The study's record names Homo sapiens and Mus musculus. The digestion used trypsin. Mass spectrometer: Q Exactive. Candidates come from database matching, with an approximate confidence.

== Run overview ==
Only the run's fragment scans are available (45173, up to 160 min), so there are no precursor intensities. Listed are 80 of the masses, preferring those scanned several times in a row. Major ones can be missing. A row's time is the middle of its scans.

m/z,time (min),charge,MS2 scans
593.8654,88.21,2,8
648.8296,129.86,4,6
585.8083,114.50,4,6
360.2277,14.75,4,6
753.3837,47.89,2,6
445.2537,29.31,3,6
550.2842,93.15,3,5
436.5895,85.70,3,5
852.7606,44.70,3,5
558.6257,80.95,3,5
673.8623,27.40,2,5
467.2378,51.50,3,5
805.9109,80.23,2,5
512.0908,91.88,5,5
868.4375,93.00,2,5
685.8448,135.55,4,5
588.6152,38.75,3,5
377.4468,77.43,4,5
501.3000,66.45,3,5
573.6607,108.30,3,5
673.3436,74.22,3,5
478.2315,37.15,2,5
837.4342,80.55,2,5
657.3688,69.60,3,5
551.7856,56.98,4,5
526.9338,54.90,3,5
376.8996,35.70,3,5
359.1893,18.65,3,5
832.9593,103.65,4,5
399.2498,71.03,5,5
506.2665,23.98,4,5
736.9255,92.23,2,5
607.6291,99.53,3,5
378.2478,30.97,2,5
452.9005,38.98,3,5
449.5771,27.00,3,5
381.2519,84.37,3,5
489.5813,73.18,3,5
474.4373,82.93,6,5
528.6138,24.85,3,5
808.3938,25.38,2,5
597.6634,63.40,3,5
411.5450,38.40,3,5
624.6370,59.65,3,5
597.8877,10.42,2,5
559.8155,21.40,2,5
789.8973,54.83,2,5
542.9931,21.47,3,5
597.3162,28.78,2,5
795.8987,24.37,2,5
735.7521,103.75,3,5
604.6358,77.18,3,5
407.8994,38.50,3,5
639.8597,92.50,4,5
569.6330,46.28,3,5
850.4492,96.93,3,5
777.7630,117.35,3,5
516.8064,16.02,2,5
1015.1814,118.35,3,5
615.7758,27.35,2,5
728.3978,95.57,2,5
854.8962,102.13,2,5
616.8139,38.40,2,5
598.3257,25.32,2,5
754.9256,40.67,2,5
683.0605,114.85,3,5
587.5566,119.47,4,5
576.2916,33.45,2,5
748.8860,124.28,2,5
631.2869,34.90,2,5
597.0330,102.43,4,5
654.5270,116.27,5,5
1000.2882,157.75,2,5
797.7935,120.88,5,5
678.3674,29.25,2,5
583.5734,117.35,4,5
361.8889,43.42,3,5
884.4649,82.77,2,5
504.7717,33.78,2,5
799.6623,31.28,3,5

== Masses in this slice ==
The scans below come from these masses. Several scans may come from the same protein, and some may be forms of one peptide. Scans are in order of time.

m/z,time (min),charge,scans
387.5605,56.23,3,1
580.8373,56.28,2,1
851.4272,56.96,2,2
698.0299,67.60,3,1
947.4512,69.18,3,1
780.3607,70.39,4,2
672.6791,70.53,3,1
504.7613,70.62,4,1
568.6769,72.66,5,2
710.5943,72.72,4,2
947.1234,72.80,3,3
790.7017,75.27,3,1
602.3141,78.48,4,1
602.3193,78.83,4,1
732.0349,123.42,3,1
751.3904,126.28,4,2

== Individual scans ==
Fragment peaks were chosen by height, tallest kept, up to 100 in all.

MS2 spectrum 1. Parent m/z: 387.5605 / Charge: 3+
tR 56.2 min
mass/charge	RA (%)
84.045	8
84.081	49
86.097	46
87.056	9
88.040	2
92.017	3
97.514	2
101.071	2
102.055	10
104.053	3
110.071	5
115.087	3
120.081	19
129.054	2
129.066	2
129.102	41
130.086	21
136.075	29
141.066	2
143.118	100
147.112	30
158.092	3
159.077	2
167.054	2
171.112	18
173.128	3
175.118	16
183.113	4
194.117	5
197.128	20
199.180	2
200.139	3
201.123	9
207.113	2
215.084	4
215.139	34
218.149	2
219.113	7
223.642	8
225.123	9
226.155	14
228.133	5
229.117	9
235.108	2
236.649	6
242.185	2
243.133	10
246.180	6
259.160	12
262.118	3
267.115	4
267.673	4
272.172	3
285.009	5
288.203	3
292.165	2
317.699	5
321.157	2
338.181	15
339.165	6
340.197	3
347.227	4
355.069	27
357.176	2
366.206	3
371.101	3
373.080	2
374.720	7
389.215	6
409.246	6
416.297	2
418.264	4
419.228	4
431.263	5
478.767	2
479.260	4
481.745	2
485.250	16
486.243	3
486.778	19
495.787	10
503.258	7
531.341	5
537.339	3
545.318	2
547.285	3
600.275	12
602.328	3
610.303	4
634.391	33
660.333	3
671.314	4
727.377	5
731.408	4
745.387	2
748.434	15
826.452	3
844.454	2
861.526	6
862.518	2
Rank 1: AVELNPKYVK
Confidence in the match: 0.99
Interpreted peaks:
  147.112 y1
  246.180 y2
  409.246 y3
  537.339 y4
  634.391 y5
  317.699 y5²⁺
  748.434 y6
  374.720 y6²⁺
  861.526 y7
  431.263 y7²⁺
  495.787 y8²⁺
  545.318 y9²⁺
  171.112 b2
  129.102 y1-H2O
  130.086 y1-NH3
  731.408 y6-NH3
  366.206 y6-NH3²⁺
  486.778 y8-H2O²⁺
  143.118 a2
  200.139 internal-LN-CO
  201.123 internal-VE-CO
  215.139 internal-EL-CO
  225.123 internal-EL-H2O
  226.155 internal-PK
  228.133 internal-LN
  229.117 internal-VE
  243.133 internal-EL
  292.165 internal-KY
  339.165 internal-ELN-H2O
  340.197 internal-NPK
  357.176 internal-ELN
  389.215 internal-PKY
  503.258 internal-NPKY
  84.045 imm E-H2O
  84.081 imm K-NH3
  86.097 imm L/I
  87.056 imm N
  102.055 imm E
  136.075 imm Y

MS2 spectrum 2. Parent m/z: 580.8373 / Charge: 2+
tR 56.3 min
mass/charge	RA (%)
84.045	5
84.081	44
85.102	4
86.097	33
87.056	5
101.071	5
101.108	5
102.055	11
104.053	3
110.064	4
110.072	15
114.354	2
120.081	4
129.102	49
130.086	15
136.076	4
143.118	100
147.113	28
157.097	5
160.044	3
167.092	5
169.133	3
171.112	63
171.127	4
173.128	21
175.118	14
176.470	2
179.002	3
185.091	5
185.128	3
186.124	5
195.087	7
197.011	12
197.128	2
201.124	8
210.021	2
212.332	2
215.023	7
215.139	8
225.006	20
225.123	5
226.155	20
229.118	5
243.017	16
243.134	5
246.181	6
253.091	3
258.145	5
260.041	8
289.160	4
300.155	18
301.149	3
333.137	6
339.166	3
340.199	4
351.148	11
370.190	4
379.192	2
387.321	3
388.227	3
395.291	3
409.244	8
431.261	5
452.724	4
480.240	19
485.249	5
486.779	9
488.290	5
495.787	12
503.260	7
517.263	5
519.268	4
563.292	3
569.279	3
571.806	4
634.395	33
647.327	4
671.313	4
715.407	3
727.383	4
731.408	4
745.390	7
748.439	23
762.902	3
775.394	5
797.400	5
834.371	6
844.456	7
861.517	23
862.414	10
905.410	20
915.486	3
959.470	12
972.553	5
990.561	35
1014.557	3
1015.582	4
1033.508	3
The same neutral mass as scan 1, in a different charge state and at about the same time. Recurring here: scan 1's y1, y2, y3, y5, y6, y7, y7²⁺ and y8²⁺.
Rank 1: AVELNPKYVK
Confidence in the match: 0.99
Interpreted peaks:
  147.113 y1
  246.181 y2
  409.244 y3
  634.395 y5
  748.439 y6
  861.517 y7
  431.261 y7²⁺
  990.561 y8
  495.787 y8²⁺
  171.112 b2
  300.155 b3
  915.486 b8
  1014.557 b9
  129.102 y1-H2O
  130.086 y1-NH3
  731.408 y6-NH3
  972.553 y8-H2O
  486.779 y8-H2O²⁺
  143.118 a2
  201.124 internal-VE-CO
  215.139 internal-EL-CO
  225.123 internal-EL-H2O
  226.155 internal-PK
  229.118 internal-VE
  243.134 internal-EL
  340.199 internal-NPK
  503.260 internal-NPKY
  84.045 imm E-H2O
  84.081 imm K-NH3
  86.097 imm L/I
  87.056 imm N
  101.108 imm K
  102.055 imm E
  136.076 imm Y

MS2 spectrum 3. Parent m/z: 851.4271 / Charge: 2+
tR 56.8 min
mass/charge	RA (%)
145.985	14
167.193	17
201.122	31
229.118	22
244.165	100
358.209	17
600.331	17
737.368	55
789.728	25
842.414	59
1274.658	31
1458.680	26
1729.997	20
Rank 1: EVAQDC[Carbamidomethyl]TKAVELNPK
Confidence in the match: 0.90
Interpreted peaks:
  244.165 y2
  358.209 y3
  600.331 y5
  1274.658 y11
  737.368 y13²⁺
  229.118 b2
  1458.680 b13
  201.122 a2
  842.414 prec-H2O²⁺

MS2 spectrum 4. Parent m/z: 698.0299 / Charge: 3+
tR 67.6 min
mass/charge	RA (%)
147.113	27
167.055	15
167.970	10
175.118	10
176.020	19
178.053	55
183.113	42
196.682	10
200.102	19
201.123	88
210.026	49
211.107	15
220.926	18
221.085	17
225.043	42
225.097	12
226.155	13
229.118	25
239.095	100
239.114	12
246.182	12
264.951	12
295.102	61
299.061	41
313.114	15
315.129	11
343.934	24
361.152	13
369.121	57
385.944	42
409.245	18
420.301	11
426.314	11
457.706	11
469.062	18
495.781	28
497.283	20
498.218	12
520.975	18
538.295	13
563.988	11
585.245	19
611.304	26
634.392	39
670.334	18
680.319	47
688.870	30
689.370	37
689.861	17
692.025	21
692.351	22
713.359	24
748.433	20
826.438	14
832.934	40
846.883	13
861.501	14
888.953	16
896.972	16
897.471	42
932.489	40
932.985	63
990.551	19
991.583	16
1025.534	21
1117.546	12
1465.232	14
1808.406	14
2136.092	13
Against scan 3, this peptide measures about 390.23 Da heavier. Shared peaks include scan 3's b2. Shifted by that mass, divided by the ion's charge: scan 3's y2 to 634.392 (y5 here), y3 to 748.433 (y6 here), y5 to 990.551 (y8 here), y13²⁺ to 932.489 (y16²⁺ here).
Rank 1: EVAQDC[Carbamidomethyl]TKAVELNPKYVK
Confidence in the match: 0.99
Interpreted peaks:
  147.113 y1
  246.182 y2
  409.245 y3
  634.392 y5
  748.433 y6
  990.551 y8
  495.781 y8²⁺
  832.934 y14²⁺
  896.972 y15²⁺
  932.489 y16²⁺
  229.118 b2
  211.107 b2-H2O
  457.706 b8-H2O²⁺
  201.123 a2
  692.025 prec-H2O³⁺
  692.351 prec-NH3³⁺
  315.129 internal-AQD
  932.985 y16²⁺ iso1

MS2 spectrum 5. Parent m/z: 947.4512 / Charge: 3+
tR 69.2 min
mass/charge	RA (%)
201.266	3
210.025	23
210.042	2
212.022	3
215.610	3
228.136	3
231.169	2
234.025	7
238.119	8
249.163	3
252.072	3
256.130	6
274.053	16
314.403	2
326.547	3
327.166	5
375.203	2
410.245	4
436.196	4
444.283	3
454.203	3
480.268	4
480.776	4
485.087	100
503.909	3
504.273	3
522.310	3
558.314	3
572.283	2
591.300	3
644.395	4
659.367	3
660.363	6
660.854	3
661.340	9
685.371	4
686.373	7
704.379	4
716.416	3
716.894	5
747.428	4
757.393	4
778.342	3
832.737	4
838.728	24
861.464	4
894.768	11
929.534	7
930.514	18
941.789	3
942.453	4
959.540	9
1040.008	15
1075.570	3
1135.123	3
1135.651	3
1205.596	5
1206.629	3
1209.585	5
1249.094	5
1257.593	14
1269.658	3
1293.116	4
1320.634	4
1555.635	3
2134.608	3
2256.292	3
Rank 1: ASPAPGSGHPEGPGAHLDMN[Deamidated]SLDRAQAAK
Confidence in the match: 0.90
Interpreted peaks:
  644.395 y6
  959.540 y9
  480.268 y9²⁺
  1205.596 y11
  1320.634 y12
  1040.008 y20²⁺
  1257.593 y25²⁺
  1293.116 y26²⁺
  894.768 y27³⁺
  256.130 b3
  327.166 b4
  1249.094 y25-NH3²⁺
  238.119 b3-H2O
  228.136 a3
  941.789 prec-NH3³⁺

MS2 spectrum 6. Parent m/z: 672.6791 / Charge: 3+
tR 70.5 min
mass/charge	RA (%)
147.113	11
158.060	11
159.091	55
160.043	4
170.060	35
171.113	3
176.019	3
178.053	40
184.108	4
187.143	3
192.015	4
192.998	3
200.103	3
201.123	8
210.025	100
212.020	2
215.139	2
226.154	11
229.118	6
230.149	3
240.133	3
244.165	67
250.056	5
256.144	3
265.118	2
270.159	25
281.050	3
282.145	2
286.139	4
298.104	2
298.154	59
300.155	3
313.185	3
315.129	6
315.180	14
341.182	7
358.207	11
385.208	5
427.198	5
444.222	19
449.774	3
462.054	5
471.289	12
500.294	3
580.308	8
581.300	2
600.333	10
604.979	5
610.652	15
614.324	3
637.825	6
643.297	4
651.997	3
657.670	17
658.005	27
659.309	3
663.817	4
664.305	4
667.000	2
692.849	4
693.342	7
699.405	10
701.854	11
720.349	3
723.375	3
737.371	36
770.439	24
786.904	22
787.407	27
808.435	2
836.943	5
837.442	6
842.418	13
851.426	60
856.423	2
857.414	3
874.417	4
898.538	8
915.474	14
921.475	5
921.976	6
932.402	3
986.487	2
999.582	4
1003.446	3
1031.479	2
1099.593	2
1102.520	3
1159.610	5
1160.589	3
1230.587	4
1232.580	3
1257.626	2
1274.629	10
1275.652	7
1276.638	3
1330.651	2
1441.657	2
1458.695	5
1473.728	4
Compared with scan 3, the neutral mass is about 314.18 Da heavier. The peaks in common include scan 3's y2, y3, y5 and y13²⁺.
Rank 1: WKEVAQDC[Carbamidomethyl]TKAVELNPK
Confidence in the match: 0.99
Interpreted peaks:
  147.113 y1
  244.165 y2
  358.207 y3
  471.289 y4
  600.333 y5
  699.405 y6
  770.439 y7
  898.538 y8
  449.774 y8²⁺
  999.582 y9
  500.294 y9²⁺
  1159.610 y10
  580.308 y10²⁺
  1274.629 y11
  637.825 y11²⁺
  701.854 y12²⁺
  1473.728 y13
  737.371 y13²⁺
  786.904 y14²⁺
  851.426 y15²⁺
  915.474 y16²⁺
  610.652 y16³⁺
  315.180 b2
  444.222 b3
  614.324 b5
  857.414 b7
  659.309 b11²⁺
  226.154 y2-H2O
  341.182 y3-NH3
  692.849 y12-H2O²⁺
  693.342 y12-NH3²⁺
  842.418 y15-H2O²⁺
  298.154 b2-NH3
  427.198 b3-NH3
  667.000 prec-NH3³⁺
  171.113 internal-VA
  200.103 internal-AQ
  201.123 internal-EV-CO
  229.118 internal-EV
  230.149 internal-TK
  282.145 internal-EVA-H2O
  300.155 internal-EVA
  315.129 internal-AQD
  159.091 imm W
  787.407 y14²⁺ iso1

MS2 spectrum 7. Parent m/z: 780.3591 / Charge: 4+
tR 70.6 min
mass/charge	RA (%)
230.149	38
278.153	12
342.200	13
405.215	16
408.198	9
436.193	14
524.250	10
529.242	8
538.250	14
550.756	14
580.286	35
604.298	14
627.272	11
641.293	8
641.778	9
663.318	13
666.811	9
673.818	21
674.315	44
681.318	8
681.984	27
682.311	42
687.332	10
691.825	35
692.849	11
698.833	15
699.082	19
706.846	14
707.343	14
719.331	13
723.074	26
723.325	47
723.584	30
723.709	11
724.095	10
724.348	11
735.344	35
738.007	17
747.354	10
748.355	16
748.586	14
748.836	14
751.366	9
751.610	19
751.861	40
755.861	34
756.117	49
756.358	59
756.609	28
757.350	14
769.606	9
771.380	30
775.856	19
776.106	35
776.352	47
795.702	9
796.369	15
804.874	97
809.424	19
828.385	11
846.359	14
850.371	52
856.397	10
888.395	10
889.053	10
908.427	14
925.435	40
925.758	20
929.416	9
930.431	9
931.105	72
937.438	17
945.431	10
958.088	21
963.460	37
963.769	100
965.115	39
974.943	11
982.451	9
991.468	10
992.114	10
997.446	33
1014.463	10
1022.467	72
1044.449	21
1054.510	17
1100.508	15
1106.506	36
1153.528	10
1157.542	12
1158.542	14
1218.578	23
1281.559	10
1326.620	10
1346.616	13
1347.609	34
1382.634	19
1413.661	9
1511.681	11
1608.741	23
Rank 1: KTPEGRAS[Phospho]PAPGSGHPEGPGAHLDMNSLDR
Confidence in the match: 0.85
Interpreted peaks:
  604.298 y5
  735.344 y6
  850.371 y7
  963.460 y8
  1100.508 y9
  550.756 y9²⁺
  663.318 y12²⁺
  1382.634 y13
  691.825 y13²⁺
  1511.681 y14
  756.358 y14²⁺
  1608.741 y15
  804.874 y15²⁺
  945.431 y18²⁺
  1022.467 y20²⁺
  681.984 y20³⁺
  1106.506 y22²⁺
  738.007 y22³⁺
  888.395 y26³⁺
  963.769 y28³⁺
  723.074 y28⁴⁺
  997.446 y29³⁺
  230.149 b2
  538.250 b10²⁺
  719.331 b22³⁺
  1153.528 y10-H2O
  747.354 y14-H2O²⁺
  796.369 y15-NH3²⁺
  1347.609 y27-H3PO4²⁺
  809.424 b8-H3PO4
  405.215 b8-H3PO4²⁺
  529.242 b10-H2O²⁺
  706.846 b15-H3PO4²⁺
  925.435 b20-H3PO4²⁺
  755.861 prec-H3PO4⁴⁺
  775.856 prec-H2O⁴⁺
  776.106 prec-NH3⁴⁺
  436.193 internal-PGSGH
  707.343 b15-H3PO4²⁺ iso1
  723.325 y28⁴⁺ iso1
  756.117 prec-H3PO4⁴⁺ iso1
  776.352 prec-NH3⁴⁺ iso1

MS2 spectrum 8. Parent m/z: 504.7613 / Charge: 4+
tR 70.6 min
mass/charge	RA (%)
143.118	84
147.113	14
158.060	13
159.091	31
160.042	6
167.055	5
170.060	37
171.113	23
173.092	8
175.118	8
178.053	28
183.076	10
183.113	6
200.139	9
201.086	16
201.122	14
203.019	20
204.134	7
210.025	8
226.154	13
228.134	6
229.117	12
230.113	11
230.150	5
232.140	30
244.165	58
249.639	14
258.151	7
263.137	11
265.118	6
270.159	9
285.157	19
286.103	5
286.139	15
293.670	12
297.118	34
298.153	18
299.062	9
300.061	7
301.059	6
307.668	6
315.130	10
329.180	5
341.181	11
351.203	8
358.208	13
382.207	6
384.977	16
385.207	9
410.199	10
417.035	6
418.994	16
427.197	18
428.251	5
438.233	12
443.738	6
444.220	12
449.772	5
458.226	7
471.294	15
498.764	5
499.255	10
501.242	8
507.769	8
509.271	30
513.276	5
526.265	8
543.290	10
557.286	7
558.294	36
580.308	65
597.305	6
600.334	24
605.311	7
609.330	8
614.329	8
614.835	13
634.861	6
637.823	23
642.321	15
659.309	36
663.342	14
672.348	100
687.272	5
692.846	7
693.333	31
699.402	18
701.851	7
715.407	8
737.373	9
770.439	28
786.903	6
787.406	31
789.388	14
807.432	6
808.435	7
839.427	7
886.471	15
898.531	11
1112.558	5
Same neutral mass as scan 6, in a different charge state and at about the same time. The peaks in common include that scan's y7, y8, y8²⁺, y10²⁺, y11²⁺, y12²⁺, y13²⁺ and y14²⁺.
Rank 1: WKEVAQDC[Carbamidomethyl]TKAVELNPK
Confidence in the match: 0.99
Interpreted peaks:
  147.113 y1
  244.165 y2
  358.208 y3
  471.294 y4
  600.334 y5
  699.402 y6
  770.439 y7
  898.531 y8
  449.772 y8²⁺
  580.308 y10²⁺
  637.823 y11²⁺
  701.851 y12²⁺
  737.373 y13²⁺
  786.903 y14²⁺
  444.220 b3
  543.290 b4
  614.329 b5
  307.668 b5²⁺
  659.309 b11²⁺
  226.154 y2-H2O
  341.181 y3-NH3
  692.846 y12-H2O²⁺
  693.333 y12-NH3²⁺
  298.153 b2-NH3
  427.197 b3-NH3
  526.265 b4-NH3
  597.305 b5-NH3
  428.251 internal-KEVA
  159.091 imm W
Further peaks fit a co-eluting peptide: EANLAASFGK (2+), giving b2 201.086, y2 204.134, b3 315.130, y3 351.203, y4 438.233, y5 509.271, y8 807.432

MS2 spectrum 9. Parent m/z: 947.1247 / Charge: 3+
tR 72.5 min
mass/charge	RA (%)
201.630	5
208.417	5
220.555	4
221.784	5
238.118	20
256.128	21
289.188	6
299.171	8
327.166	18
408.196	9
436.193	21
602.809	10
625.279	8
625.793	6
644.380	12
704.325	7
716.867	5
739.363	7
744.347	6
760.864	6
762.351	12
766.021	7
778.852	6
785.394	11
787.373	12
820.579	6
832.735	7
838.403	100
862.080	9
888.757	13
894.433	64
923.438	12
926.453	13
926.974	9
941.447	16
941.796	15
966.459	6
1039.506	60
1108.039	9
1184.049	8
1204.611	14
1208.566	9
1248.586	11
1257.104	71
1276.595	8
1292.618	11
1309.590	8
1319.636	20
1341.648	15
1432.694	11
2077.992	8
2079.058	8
Compared with scan 5, this peptide measures about 0.98 Da lighter. Shared peaks include that scan's b3, b4 and y6. Moved by the same mass, divided by the ion's charge: that scan's y11 to 1204.611, y12 to 1319.636, y20²⁺ to 1039.506, y25²⁺ to 1257.104, y26²⁺ to 1292.618.
Rank 1: ASPAPGSGHPEGPGAHLDMNSLDRAQAAK
Confidence in the match: 0.90
Interpreted peaks:
  289.188 y3
  644.380 y6
  1204.611 y11
  602.809 y11²⁺
  1319.636 y12
  716.867 y13²⁺
  785.394 y14²⁺
  926.453 y18²⁺
  2077.992 y20
  1039.506 y20²⁺
  1108.039 y21²⁺
  1208.566 y24²⁺
  1257.104 y25²⁺
  1292.618 y26²⁺
  862.080 y26³⁺
  894.433 y27³⁺
  923.438 y28³⁺
  256.128 b3
  327.166 b4
  762.351 b9
  704.325 b16²⁺
  760.864 b17²⁺
  1248.586 y25-NH3²⁺
  238.118 b3-H2O
  744.347 b9-H2O
  299.171 a4
  941.447 prec-NH3³⁺
  436.193 internal-PGSGH

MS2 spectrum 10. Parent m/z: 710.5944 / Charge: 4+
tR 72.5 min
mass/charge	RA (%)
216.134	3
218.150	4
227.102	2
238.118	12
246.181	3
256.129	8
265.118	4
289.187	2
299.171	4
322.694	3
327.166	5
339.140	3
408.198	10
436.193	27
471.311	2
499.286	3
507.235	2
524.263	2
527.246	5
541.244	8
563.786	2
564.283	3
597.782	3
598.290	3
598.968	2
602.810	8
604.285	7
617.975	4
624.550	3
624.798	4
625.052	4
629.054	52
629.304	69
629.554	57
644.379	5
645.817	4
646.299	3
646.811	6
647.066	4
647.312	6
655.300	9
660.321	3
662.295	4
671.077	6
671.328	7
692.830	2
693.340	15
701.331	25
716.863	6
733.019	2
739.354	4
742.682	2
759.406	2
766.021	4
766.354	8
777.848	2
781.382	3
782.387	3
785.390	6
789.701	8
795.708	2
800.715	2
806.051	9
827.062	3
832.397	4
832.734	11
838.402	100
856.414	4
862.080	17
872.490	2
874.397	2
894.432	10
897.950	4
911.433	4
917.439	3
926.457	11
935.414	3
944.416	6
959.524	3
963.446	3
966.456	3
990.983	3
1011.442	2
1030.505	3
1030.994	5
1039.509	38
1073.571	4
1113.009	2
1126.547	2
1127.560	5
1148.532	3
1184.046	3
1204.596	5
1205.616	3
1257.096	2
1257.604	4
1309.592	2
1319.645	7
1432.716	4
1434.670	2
Same neutral mass as scan 9, at another charge and at about the same time. Recurring here: that scan's y12, y13²⁺, y14²⁺, y18²⁺, y20²⁺, y25²⁺, y26³⁺ and y27³⁺.
Rank 1: ASPAPGSGHPEGPGAHLDMNSLDRAQAAK
Confidence in the match: 0.99
Interpreted peaks:
  218.150 y2
  289.187 y3
  644.379 y6
  322.694 y6²⁺
  759.406 y7
  872.490 y8
  959.524 y9
  1073.571 y10
  1204.596 y11
  602.810 y11²⁺
  1319.645 y12
  660.321 y12²⁺
  1432.716 y13
  716.863 y13²⁺
  785.390 y14²⁺
  897.950 y17²⁺
  598.968 y17³⁺
  926.457 y18²⁺
  617.975 y18³⁺
  990.983 y19²⁺
  1039.509 y20²⁺
  693.340 y20³⁺
  806.051 y24³⁺
  1257.096 y25²⁺
  838.402 y25³⁺
  862.080 y26³⁺
  646.811 y26⁴⁺
  894.432 y27³⁺
  671.077 y27⁴⁺
  692.830 y28⁴⁺
  256.129 b3
  327.166 b4
  1030.505 y20-H2O²⁺
  1030.994 y20-NH3²⁺
  238.118 b3-H2O
  299.171 a4
  227.102 internal-PE
  339.140 internal-GSGH
  436.193 internal-PGSGH
  647.066 y26⁴⁺ iso1
  647.312 y26⁴⁺ iso2
  671.328 y27⁴⁺ iso1
  1257.604 y25²⁺ iso1

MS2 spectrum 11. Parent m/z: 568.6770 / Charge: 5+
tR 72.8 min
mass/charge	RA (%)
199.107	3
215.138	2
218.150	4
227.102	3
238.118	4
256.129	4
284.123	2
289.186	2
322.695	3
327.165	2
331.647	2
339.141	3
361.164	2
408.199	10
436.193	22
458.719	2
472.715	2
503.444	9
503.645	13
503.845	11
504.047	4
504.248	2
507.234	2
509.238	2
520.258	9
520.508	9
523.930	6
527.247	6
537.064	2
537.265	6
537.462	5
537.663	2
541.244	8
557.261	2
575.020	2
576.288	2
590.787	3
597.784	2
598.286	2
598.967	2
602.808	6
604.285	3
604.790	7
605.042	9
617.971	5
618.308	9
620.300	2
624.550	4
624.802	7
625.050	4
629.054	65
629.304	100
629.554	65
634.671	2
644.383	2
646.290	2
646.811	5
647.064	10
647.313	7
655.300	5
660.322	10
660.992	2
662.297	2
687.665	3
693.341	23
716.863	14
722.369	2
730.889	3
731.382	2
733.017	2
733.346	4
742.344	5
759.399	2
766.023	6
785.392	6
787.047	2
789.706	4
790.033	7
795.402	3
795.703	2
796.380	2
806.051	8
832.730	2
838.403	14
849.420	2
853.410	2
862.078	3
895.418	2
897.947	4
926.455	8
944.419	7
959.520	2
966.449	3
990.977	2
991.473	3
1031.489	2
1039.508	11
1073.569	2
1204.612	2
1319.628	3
Same neutral mass as scan 10, in a different charge state and at about the same time. Shared peaks include that scan's y18²⁺, y18³⁺, y19²⁺, y20²⁺, y20³⁺, y24³⁺, y25³⁺ and y26³⁺.
Rank 1: ASPAPGSGHPEGPGAHLDMNSLDRAQAAK
Confidence in the match: 0.99
Interpreted peaks:
  218.150 y2
  289.186 y3
  644.383 y6
  322.695 y6²⁺
  959.520 y9
  1073.569 y10
  1204.612 y11
  602.808 y11²⁺
  1319.628 y12
  660.322 y12²⁺
  716.863 y13²⁺
  785.392 y14²⁺
  523.930 y14³⁺
  849.420 y16²⁺
  897.947 y17²⁺
  598.967 y17³⁺
  926.455 y18²⁺
  617.971 y18³⁺
  990.977 y19²⁺
  660.992 y19³⁺
  1039.508 y20²⁺
  693.341 y20³⁺
  787.047 y23³⁺
  806.051 y24³⁺
  838.403 y25³⁺
  862.078 y26³⁺
  537.064 y27⁵⁺
  256.129 b3
  327.165 b4
  238.118 b3-H2O
  284.123 internal-PEG
  339.141 internal-GSGH
  436.193 internal-PGSGH
  509.238 internal-PEGPGA
  537.265 y27⁵⁺ iso1
  537.462 y27⁵⁺ iso2
  537.663 y27⁵⁺ iso3
  618.308 y18³⁺ iso1
  991.473 y19²⁺ iso1

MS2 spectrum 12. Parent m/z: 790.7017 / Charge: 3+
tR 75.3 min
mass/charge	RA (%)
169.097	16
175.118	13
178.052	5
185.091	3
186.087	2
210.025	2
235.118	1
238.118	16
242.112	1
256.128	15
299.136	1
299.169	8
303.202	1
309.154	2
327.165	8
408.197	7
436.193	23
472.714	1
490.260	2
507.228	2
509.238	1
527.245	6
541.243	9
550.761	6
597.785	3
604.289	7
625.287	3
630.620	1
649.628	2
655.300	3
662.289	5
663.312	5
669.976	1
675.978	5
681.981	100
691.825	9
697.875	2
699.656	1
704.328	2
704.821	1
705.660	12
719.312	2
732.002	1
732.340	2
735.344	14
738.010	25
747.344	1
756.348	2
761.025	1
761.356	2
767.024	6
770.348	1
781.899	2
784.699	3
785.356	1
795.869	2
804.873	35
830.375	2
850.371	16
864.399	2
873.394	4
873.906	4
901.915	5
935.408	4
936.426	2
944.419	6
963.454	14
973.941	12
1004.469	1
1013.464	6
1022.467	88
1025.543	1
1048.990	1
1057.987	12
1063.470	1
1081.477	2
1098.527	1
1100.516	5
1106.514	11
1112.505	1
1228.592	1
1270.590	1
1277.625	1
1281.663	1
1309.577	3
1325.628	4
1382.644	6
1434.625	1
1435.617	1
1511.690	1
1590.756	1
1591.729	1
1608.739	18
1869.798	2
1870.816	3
Against scan 10, the neutral mass is about 469.27 Da lighter. Recurring here: that scan's b3 and b4. Shifted by that mass: scan 10's y6 to 175.118 (y1 here), y9 to 490.260 (y4 here), y11 to 735.344 (y6 here), y12 to 850.371 (y7 here), y13 to 963.454 (y8 here).
Rank 1: ASPAPGSGHPEGPGAHLDMNSLDR
Confidence in the match: 0.99
Interpreted peaks:
  175.118 y1
  490.260 y4
  735.344 y6
  850.371 y7
  963.454 y8
  1100.516 y9
  550.761 y9²⁺
  1325.628 y12
  663.312 y12²⁺
  1382.644 y13
  691.825 y13²⁺
  1511.690 y14
  756.348 y14²⁺
  1608.739 y15
  804.873 y15²⁺
  901.915 y17²⁺
  973.941 y19²⁺
  1022.467 y20²⁺
  1057.987 y21²⁺
  705.660 y21³⁺
  1106.514 y22²⁺
  738.010 y22³⁺
  767.024 y23³⁺
  256.128 b3
  327.165 b4
  625.287 b8
  1270.590 b15
  704.328 b16²⁺
  747.344 y14-H2O²⁺
  795.869 y15-H2O²⁺
  864.399 y16-H2O²⁺
  936.426 y18-H2O²⁺
  1013.464 y20-H2O²⁺
  1048.990 y21-H2O²⁺
  238.118 b3-H2O
  309.154 b4-H2O
  299.169 a4
  784.699 prec-H2O³⁺
  169.097 internal-PA
  185.091 internal-SP
  235.118 internal-HP
  242.112 internal-PGS
  299.136 internal-PGSG
  436.193 internal-PGSGH
  509.238 internal-PEGPGA

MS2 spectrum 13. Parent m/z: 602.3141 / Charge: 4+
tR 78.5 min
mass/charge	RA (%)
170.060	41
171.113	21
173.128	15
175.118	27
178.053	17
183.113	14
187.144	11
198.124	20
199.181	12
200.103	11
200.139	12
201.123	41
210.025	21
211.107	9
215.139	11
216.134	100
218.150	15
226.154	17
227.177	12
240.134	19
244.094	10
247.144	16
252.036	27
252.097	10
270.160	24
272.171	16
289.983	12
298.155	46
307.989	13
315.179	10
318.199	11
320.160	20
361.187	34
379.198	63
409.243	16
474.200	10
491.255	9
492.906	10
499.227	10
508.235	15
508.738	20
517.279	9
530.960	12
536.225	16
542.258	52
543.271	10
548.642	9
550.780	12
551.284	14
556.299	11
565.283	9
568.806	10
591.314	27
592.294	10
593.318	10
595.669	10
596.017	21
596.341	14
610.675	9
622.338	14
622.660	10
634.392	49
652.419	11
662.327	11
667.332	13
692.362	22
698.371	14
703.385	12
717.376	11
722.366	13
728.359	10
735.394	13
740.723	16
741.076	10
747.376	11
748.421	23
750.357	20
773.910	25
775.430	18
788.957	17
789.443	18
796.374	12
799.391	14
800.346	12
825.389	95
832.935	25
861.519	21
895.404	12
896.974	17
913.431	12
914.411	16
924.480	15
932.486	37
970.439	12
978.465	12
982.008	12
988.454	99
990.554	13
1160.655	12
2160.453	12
Relative to scan 4, this peptide measures about 314.16 Da heavier. Shared peaks include that scan's y3, y5, y6, y8, y14²⁺, y15²⁺ and y16²⁺.
Rank 1: WKEVAQDC[Carbamidomethyl]TKAVELNPKYVK
Confidence in the match: 0.90
Interpreted peaks:
  409.243 y3
  634.392 y5
  748.421 y6
  861.519 y7
  990.554 y8
  1160.655 y10
  775.430 y13²⁺
  517.279 y13³⁺
  832.935 y14²⁺
  896.974 y15²⁺
  932.486 y16²⁺
  982.008 y17²⁺
  740.723 y19³⁺
  315.179 b2
  298.155 b2-NH3
Further peaks fit a co-eluting peptide: SKYPWHDTLG (2+), giving b2 216.134, b3 379.198, y5 542.258, b5 662.327, y7 825.389, b7 914.411, y8 988.454

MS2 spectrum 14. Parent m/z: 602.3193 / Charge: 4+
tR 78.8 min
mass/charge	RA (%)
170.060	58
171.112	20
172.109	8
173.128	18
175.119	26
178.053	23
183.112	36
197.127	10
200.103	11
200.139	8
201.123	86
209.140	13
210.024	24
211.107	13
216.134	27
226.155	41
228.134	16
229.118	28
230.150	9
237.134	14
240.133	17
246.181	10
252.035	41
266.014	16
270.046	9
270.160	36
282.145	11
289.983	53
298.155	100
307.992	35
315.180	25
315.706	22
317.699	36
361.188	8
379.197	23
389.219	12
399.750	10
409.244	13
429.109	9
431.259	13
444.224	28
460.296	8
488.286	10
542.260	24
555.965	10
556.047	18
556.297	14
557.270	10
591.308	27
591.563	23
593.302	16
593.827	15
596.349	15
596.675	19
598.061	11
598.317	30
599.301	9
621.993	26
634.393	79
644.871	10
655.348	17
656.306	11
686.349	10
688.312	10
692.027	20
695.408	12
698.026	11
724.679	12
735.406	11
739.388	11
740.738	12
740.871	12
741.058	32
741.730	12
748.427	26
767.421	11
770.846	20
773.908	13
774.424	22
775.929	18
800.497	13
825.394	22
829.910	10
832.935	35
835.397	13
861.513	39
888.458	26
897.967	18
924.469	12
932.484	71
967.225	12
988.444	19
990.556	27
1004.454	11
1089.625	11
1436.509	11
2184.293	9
Same precursor as scan 13 and at about the same time. Shared peaks include that scan's y3, y5, y6, y7, y8, y14²⁺, y16²⁺ and y19³⁺.
Rank 1: WKEVAQDC[Carbamidomethyl]TKAVELNPKYVK
Confidence in the match: 0.99
Interpreted peaks:
  246.181 y2
  409.244 y3
  634.393 y5
  317.699 y5²⁺
  748.427 y6
  861.513 y7
  431.259 y7²⁺
  990.556 y8
  1089.625 y9
  695.408 y12²⁺
  832.935 y14²⁺
  598.317 y15³⁺
  932.484 y16²⁺
  621.993 y16³⁺
  698.026 y18³⁺
  740.738 y19³⁺
  315.180 b2
  444.224 b3
  829.910 b14²⁺
  888.458 y15-NH3²⁺
  298.155 b2-NH3
  598.061 prec-NH3⁴⁺
  389.219 internal-PKY
  488.286 internal-PKYV

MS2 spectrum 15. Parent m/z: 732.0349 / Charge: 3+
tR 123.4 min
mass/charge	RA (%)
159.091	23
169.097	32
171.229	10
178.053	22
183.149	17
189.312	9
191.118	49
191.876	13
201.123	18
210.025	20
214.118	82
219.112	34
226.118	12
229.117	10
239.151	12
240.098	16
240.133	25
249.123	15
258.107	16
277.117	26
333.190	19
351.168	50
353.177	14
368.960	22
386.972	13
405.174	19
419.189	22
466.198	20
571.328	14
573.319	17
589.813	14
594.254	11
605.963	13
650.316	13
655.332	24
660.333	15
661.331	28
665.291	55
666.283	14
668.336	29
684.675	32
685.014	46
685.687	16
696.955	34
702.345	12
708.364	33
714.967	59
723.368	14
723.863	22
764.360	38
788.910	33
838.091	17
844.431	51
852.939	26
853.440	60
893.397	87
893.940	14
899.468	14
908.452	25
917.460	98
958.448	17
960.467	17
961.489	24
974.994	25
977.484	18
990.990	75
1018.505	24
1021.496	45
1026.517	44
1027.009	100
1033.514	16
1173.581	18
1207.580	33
Rank 1: AAAFEQLQKWKEVAQDCTK
Confidence in the match: 0.99
Interpreted peaks:
  351.168 y3
  466.198 y4
  594.254 y5
  665.291 y6
  764.360 y7
  893.397 y8
  1021.496 y9
  1207.580 y10
  668.336 y11²⁺
  788.910 y13²⁺
  852.939 y14²⁺
  917.460 y15²⁺
  990.990 y16²⁺
  1026.517 y17²⁺
  684.675 y17³⁺
  214.118 b3
  723.368 y12-H2O²⁺
  723.863 y12-NH3²⁺
  844.431 y14-NH3²⁺
  908.452 y15-H2O²⁺
  191.118 internal-AF-CO
  201.123 internal-EV-CO
  219.112 internal-AF
  229.117 internal-EV
  240.098 internal-EQ-H2O
  249.123 internal-FE-CO
  258.107 internal-EQ
  277.117 internal-FE
  405.174 internal-FEQ
  419.189 internal-AAFE
  159.091 imm W
  685.014 y17³⁺ iso1
  1027.009 y17²⁺ iso1

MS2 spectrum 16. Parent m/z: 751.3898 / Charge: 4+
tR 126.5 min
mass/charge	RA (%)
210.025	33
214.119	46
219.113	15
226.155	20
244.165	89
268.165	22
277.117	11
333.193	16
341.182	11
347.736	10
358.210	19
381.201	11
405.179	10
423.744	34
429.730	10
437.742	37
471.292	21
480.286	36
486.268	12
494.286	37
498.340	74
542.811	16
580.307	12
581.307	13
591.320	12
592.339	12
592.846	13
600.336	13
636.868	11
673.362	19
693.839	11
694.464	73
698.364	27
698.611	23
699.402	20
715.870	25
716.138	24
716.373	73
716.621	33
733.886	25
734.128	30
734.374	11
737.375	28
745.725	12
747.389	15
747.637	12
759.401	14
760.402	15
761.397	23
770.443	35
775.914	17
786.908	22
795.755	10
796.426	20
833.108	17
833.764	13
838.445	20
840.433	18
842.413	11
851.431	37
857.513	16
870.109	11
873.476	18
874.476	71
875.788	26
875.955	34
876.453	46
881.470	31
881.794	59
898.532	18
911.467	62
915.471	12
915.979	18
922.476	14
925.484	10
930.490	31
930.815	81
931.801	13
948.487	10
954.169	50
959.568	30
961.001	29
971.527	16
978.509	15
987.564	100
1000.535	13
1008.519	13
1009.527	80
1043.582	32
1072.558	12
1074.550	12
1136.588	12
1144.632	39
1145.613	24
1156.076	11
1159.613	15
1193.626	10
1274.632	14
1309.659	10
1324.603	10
Relative to scan 15, this peptide measures about 808.45 Da heavier. Shared peaks include that scan's b3. Moved by the same mass, divided by the ion's charge: that scan's y3 to 1159.613 (y10 here), y4 to 1274.632 (y11 here), y11²⁺ to 1072.558 (y18²⁺ here), y17³⁺ to 954.169 (y24³⁺ here).
Rank 1: AAAFEQLQKWKEVAQDC[Carbamidomethyl]TKAVELNPK
Confidence in the match: 0.99
Interpreted peaks:
  244.165 y2
  358.210 y3
  471.292 y4
  600.336 y5
  699.402 y6
  770.443 y7
  898.532 y8
  1159.613 y10
  580.307 y10²⁺
  1274.632 y11
  737.375 y13²⁺
  786.908 y14²⁺
  851.431 y15²⁺
  915.471 y16²⁺
  1008.519 y17²⁺
  1072.558 y18²⁺
  1136.588 y19²⁺
  795.755 y20³⁺
  838.445 y21³⁺
  881.470 y22³⁺
  930.490 y23³⁺
  954.169 y24³⁺
  214.119 b3
  715.870 b12²⁺
  922.476 b16²⁺
  226.155 y2-H2O
  341.182 y3-NH3
  842.413 b8-NH3
  405.179 internal-FEQ
  915.979 y16²⁺ iso1

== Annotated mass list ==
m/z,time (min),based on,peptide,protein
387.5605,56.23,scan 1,AVELNPKYVK,TOMM70
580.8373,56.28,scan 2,AVELNPKYVK,TOMM70
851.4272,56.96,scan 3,EVAQDC[Carbamidomethyl]TKAVELNPK,TOMM70
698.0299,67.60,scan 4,EVAQDC[Carbamidomethyl]TKAVELNPKYVK,TOMM70
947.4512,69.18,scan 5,ASPAPGSGHPEGPGAHLDMN[Deamidated]SLDRAQAAK,TOMM70
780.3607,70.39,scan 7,KTPEGRAS[Phospho]PAPGSGHPEGPGAHLDMNSLDR,TOMM70
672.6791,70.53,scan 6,WKEVAQDC[Carbamidomethyl]TKAVELNPK,TOMM70
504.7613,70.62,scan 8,WKEVAQDC[Carbamidomethyl]TKAVELNPK,TOMM70
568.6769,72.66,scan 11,ASPAPGSGHPEGPGAHLDMNSLDRAQAAK,TOMM70
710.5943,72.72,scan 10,ASPAPGSGHPEGPGAHLDMNSLDRAQAAK,TOMM70
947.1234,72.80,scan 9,ASPAPGSGHPEGPGAHLDMNSLDRAQAAK,TOMM70
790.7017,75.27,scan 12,ASPAPGSGHPEGPGAHLDMNSLDR,TOMM70
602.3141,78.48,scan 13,WKEVAQDC[Carbamidomethyl]TKAVELNPKYVK,TOMM70
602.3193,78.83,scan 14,WKEVAQDC[Carbamidomethyl]TKAVELNPKYVK,TOMM70
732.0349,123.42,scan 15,AAAFEQLQKWKEVAQDCTK,TOMM70
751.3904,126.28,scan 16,AAAFEQLQKWKEVAQDC[Carbamidomethyl]TKAVELNPK,TOMM70

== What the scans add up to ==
- Scans 1, 2, 3, 4, 5, 6, 7, 8, 9, 10, 11, 12, 13, 14, 15 and 16: 10 peptides of Mitochondrial import receptor subunit TOM70 (TOMM70, O94826). These scans cover residues 84-118 and 160-188 of its 608 residues.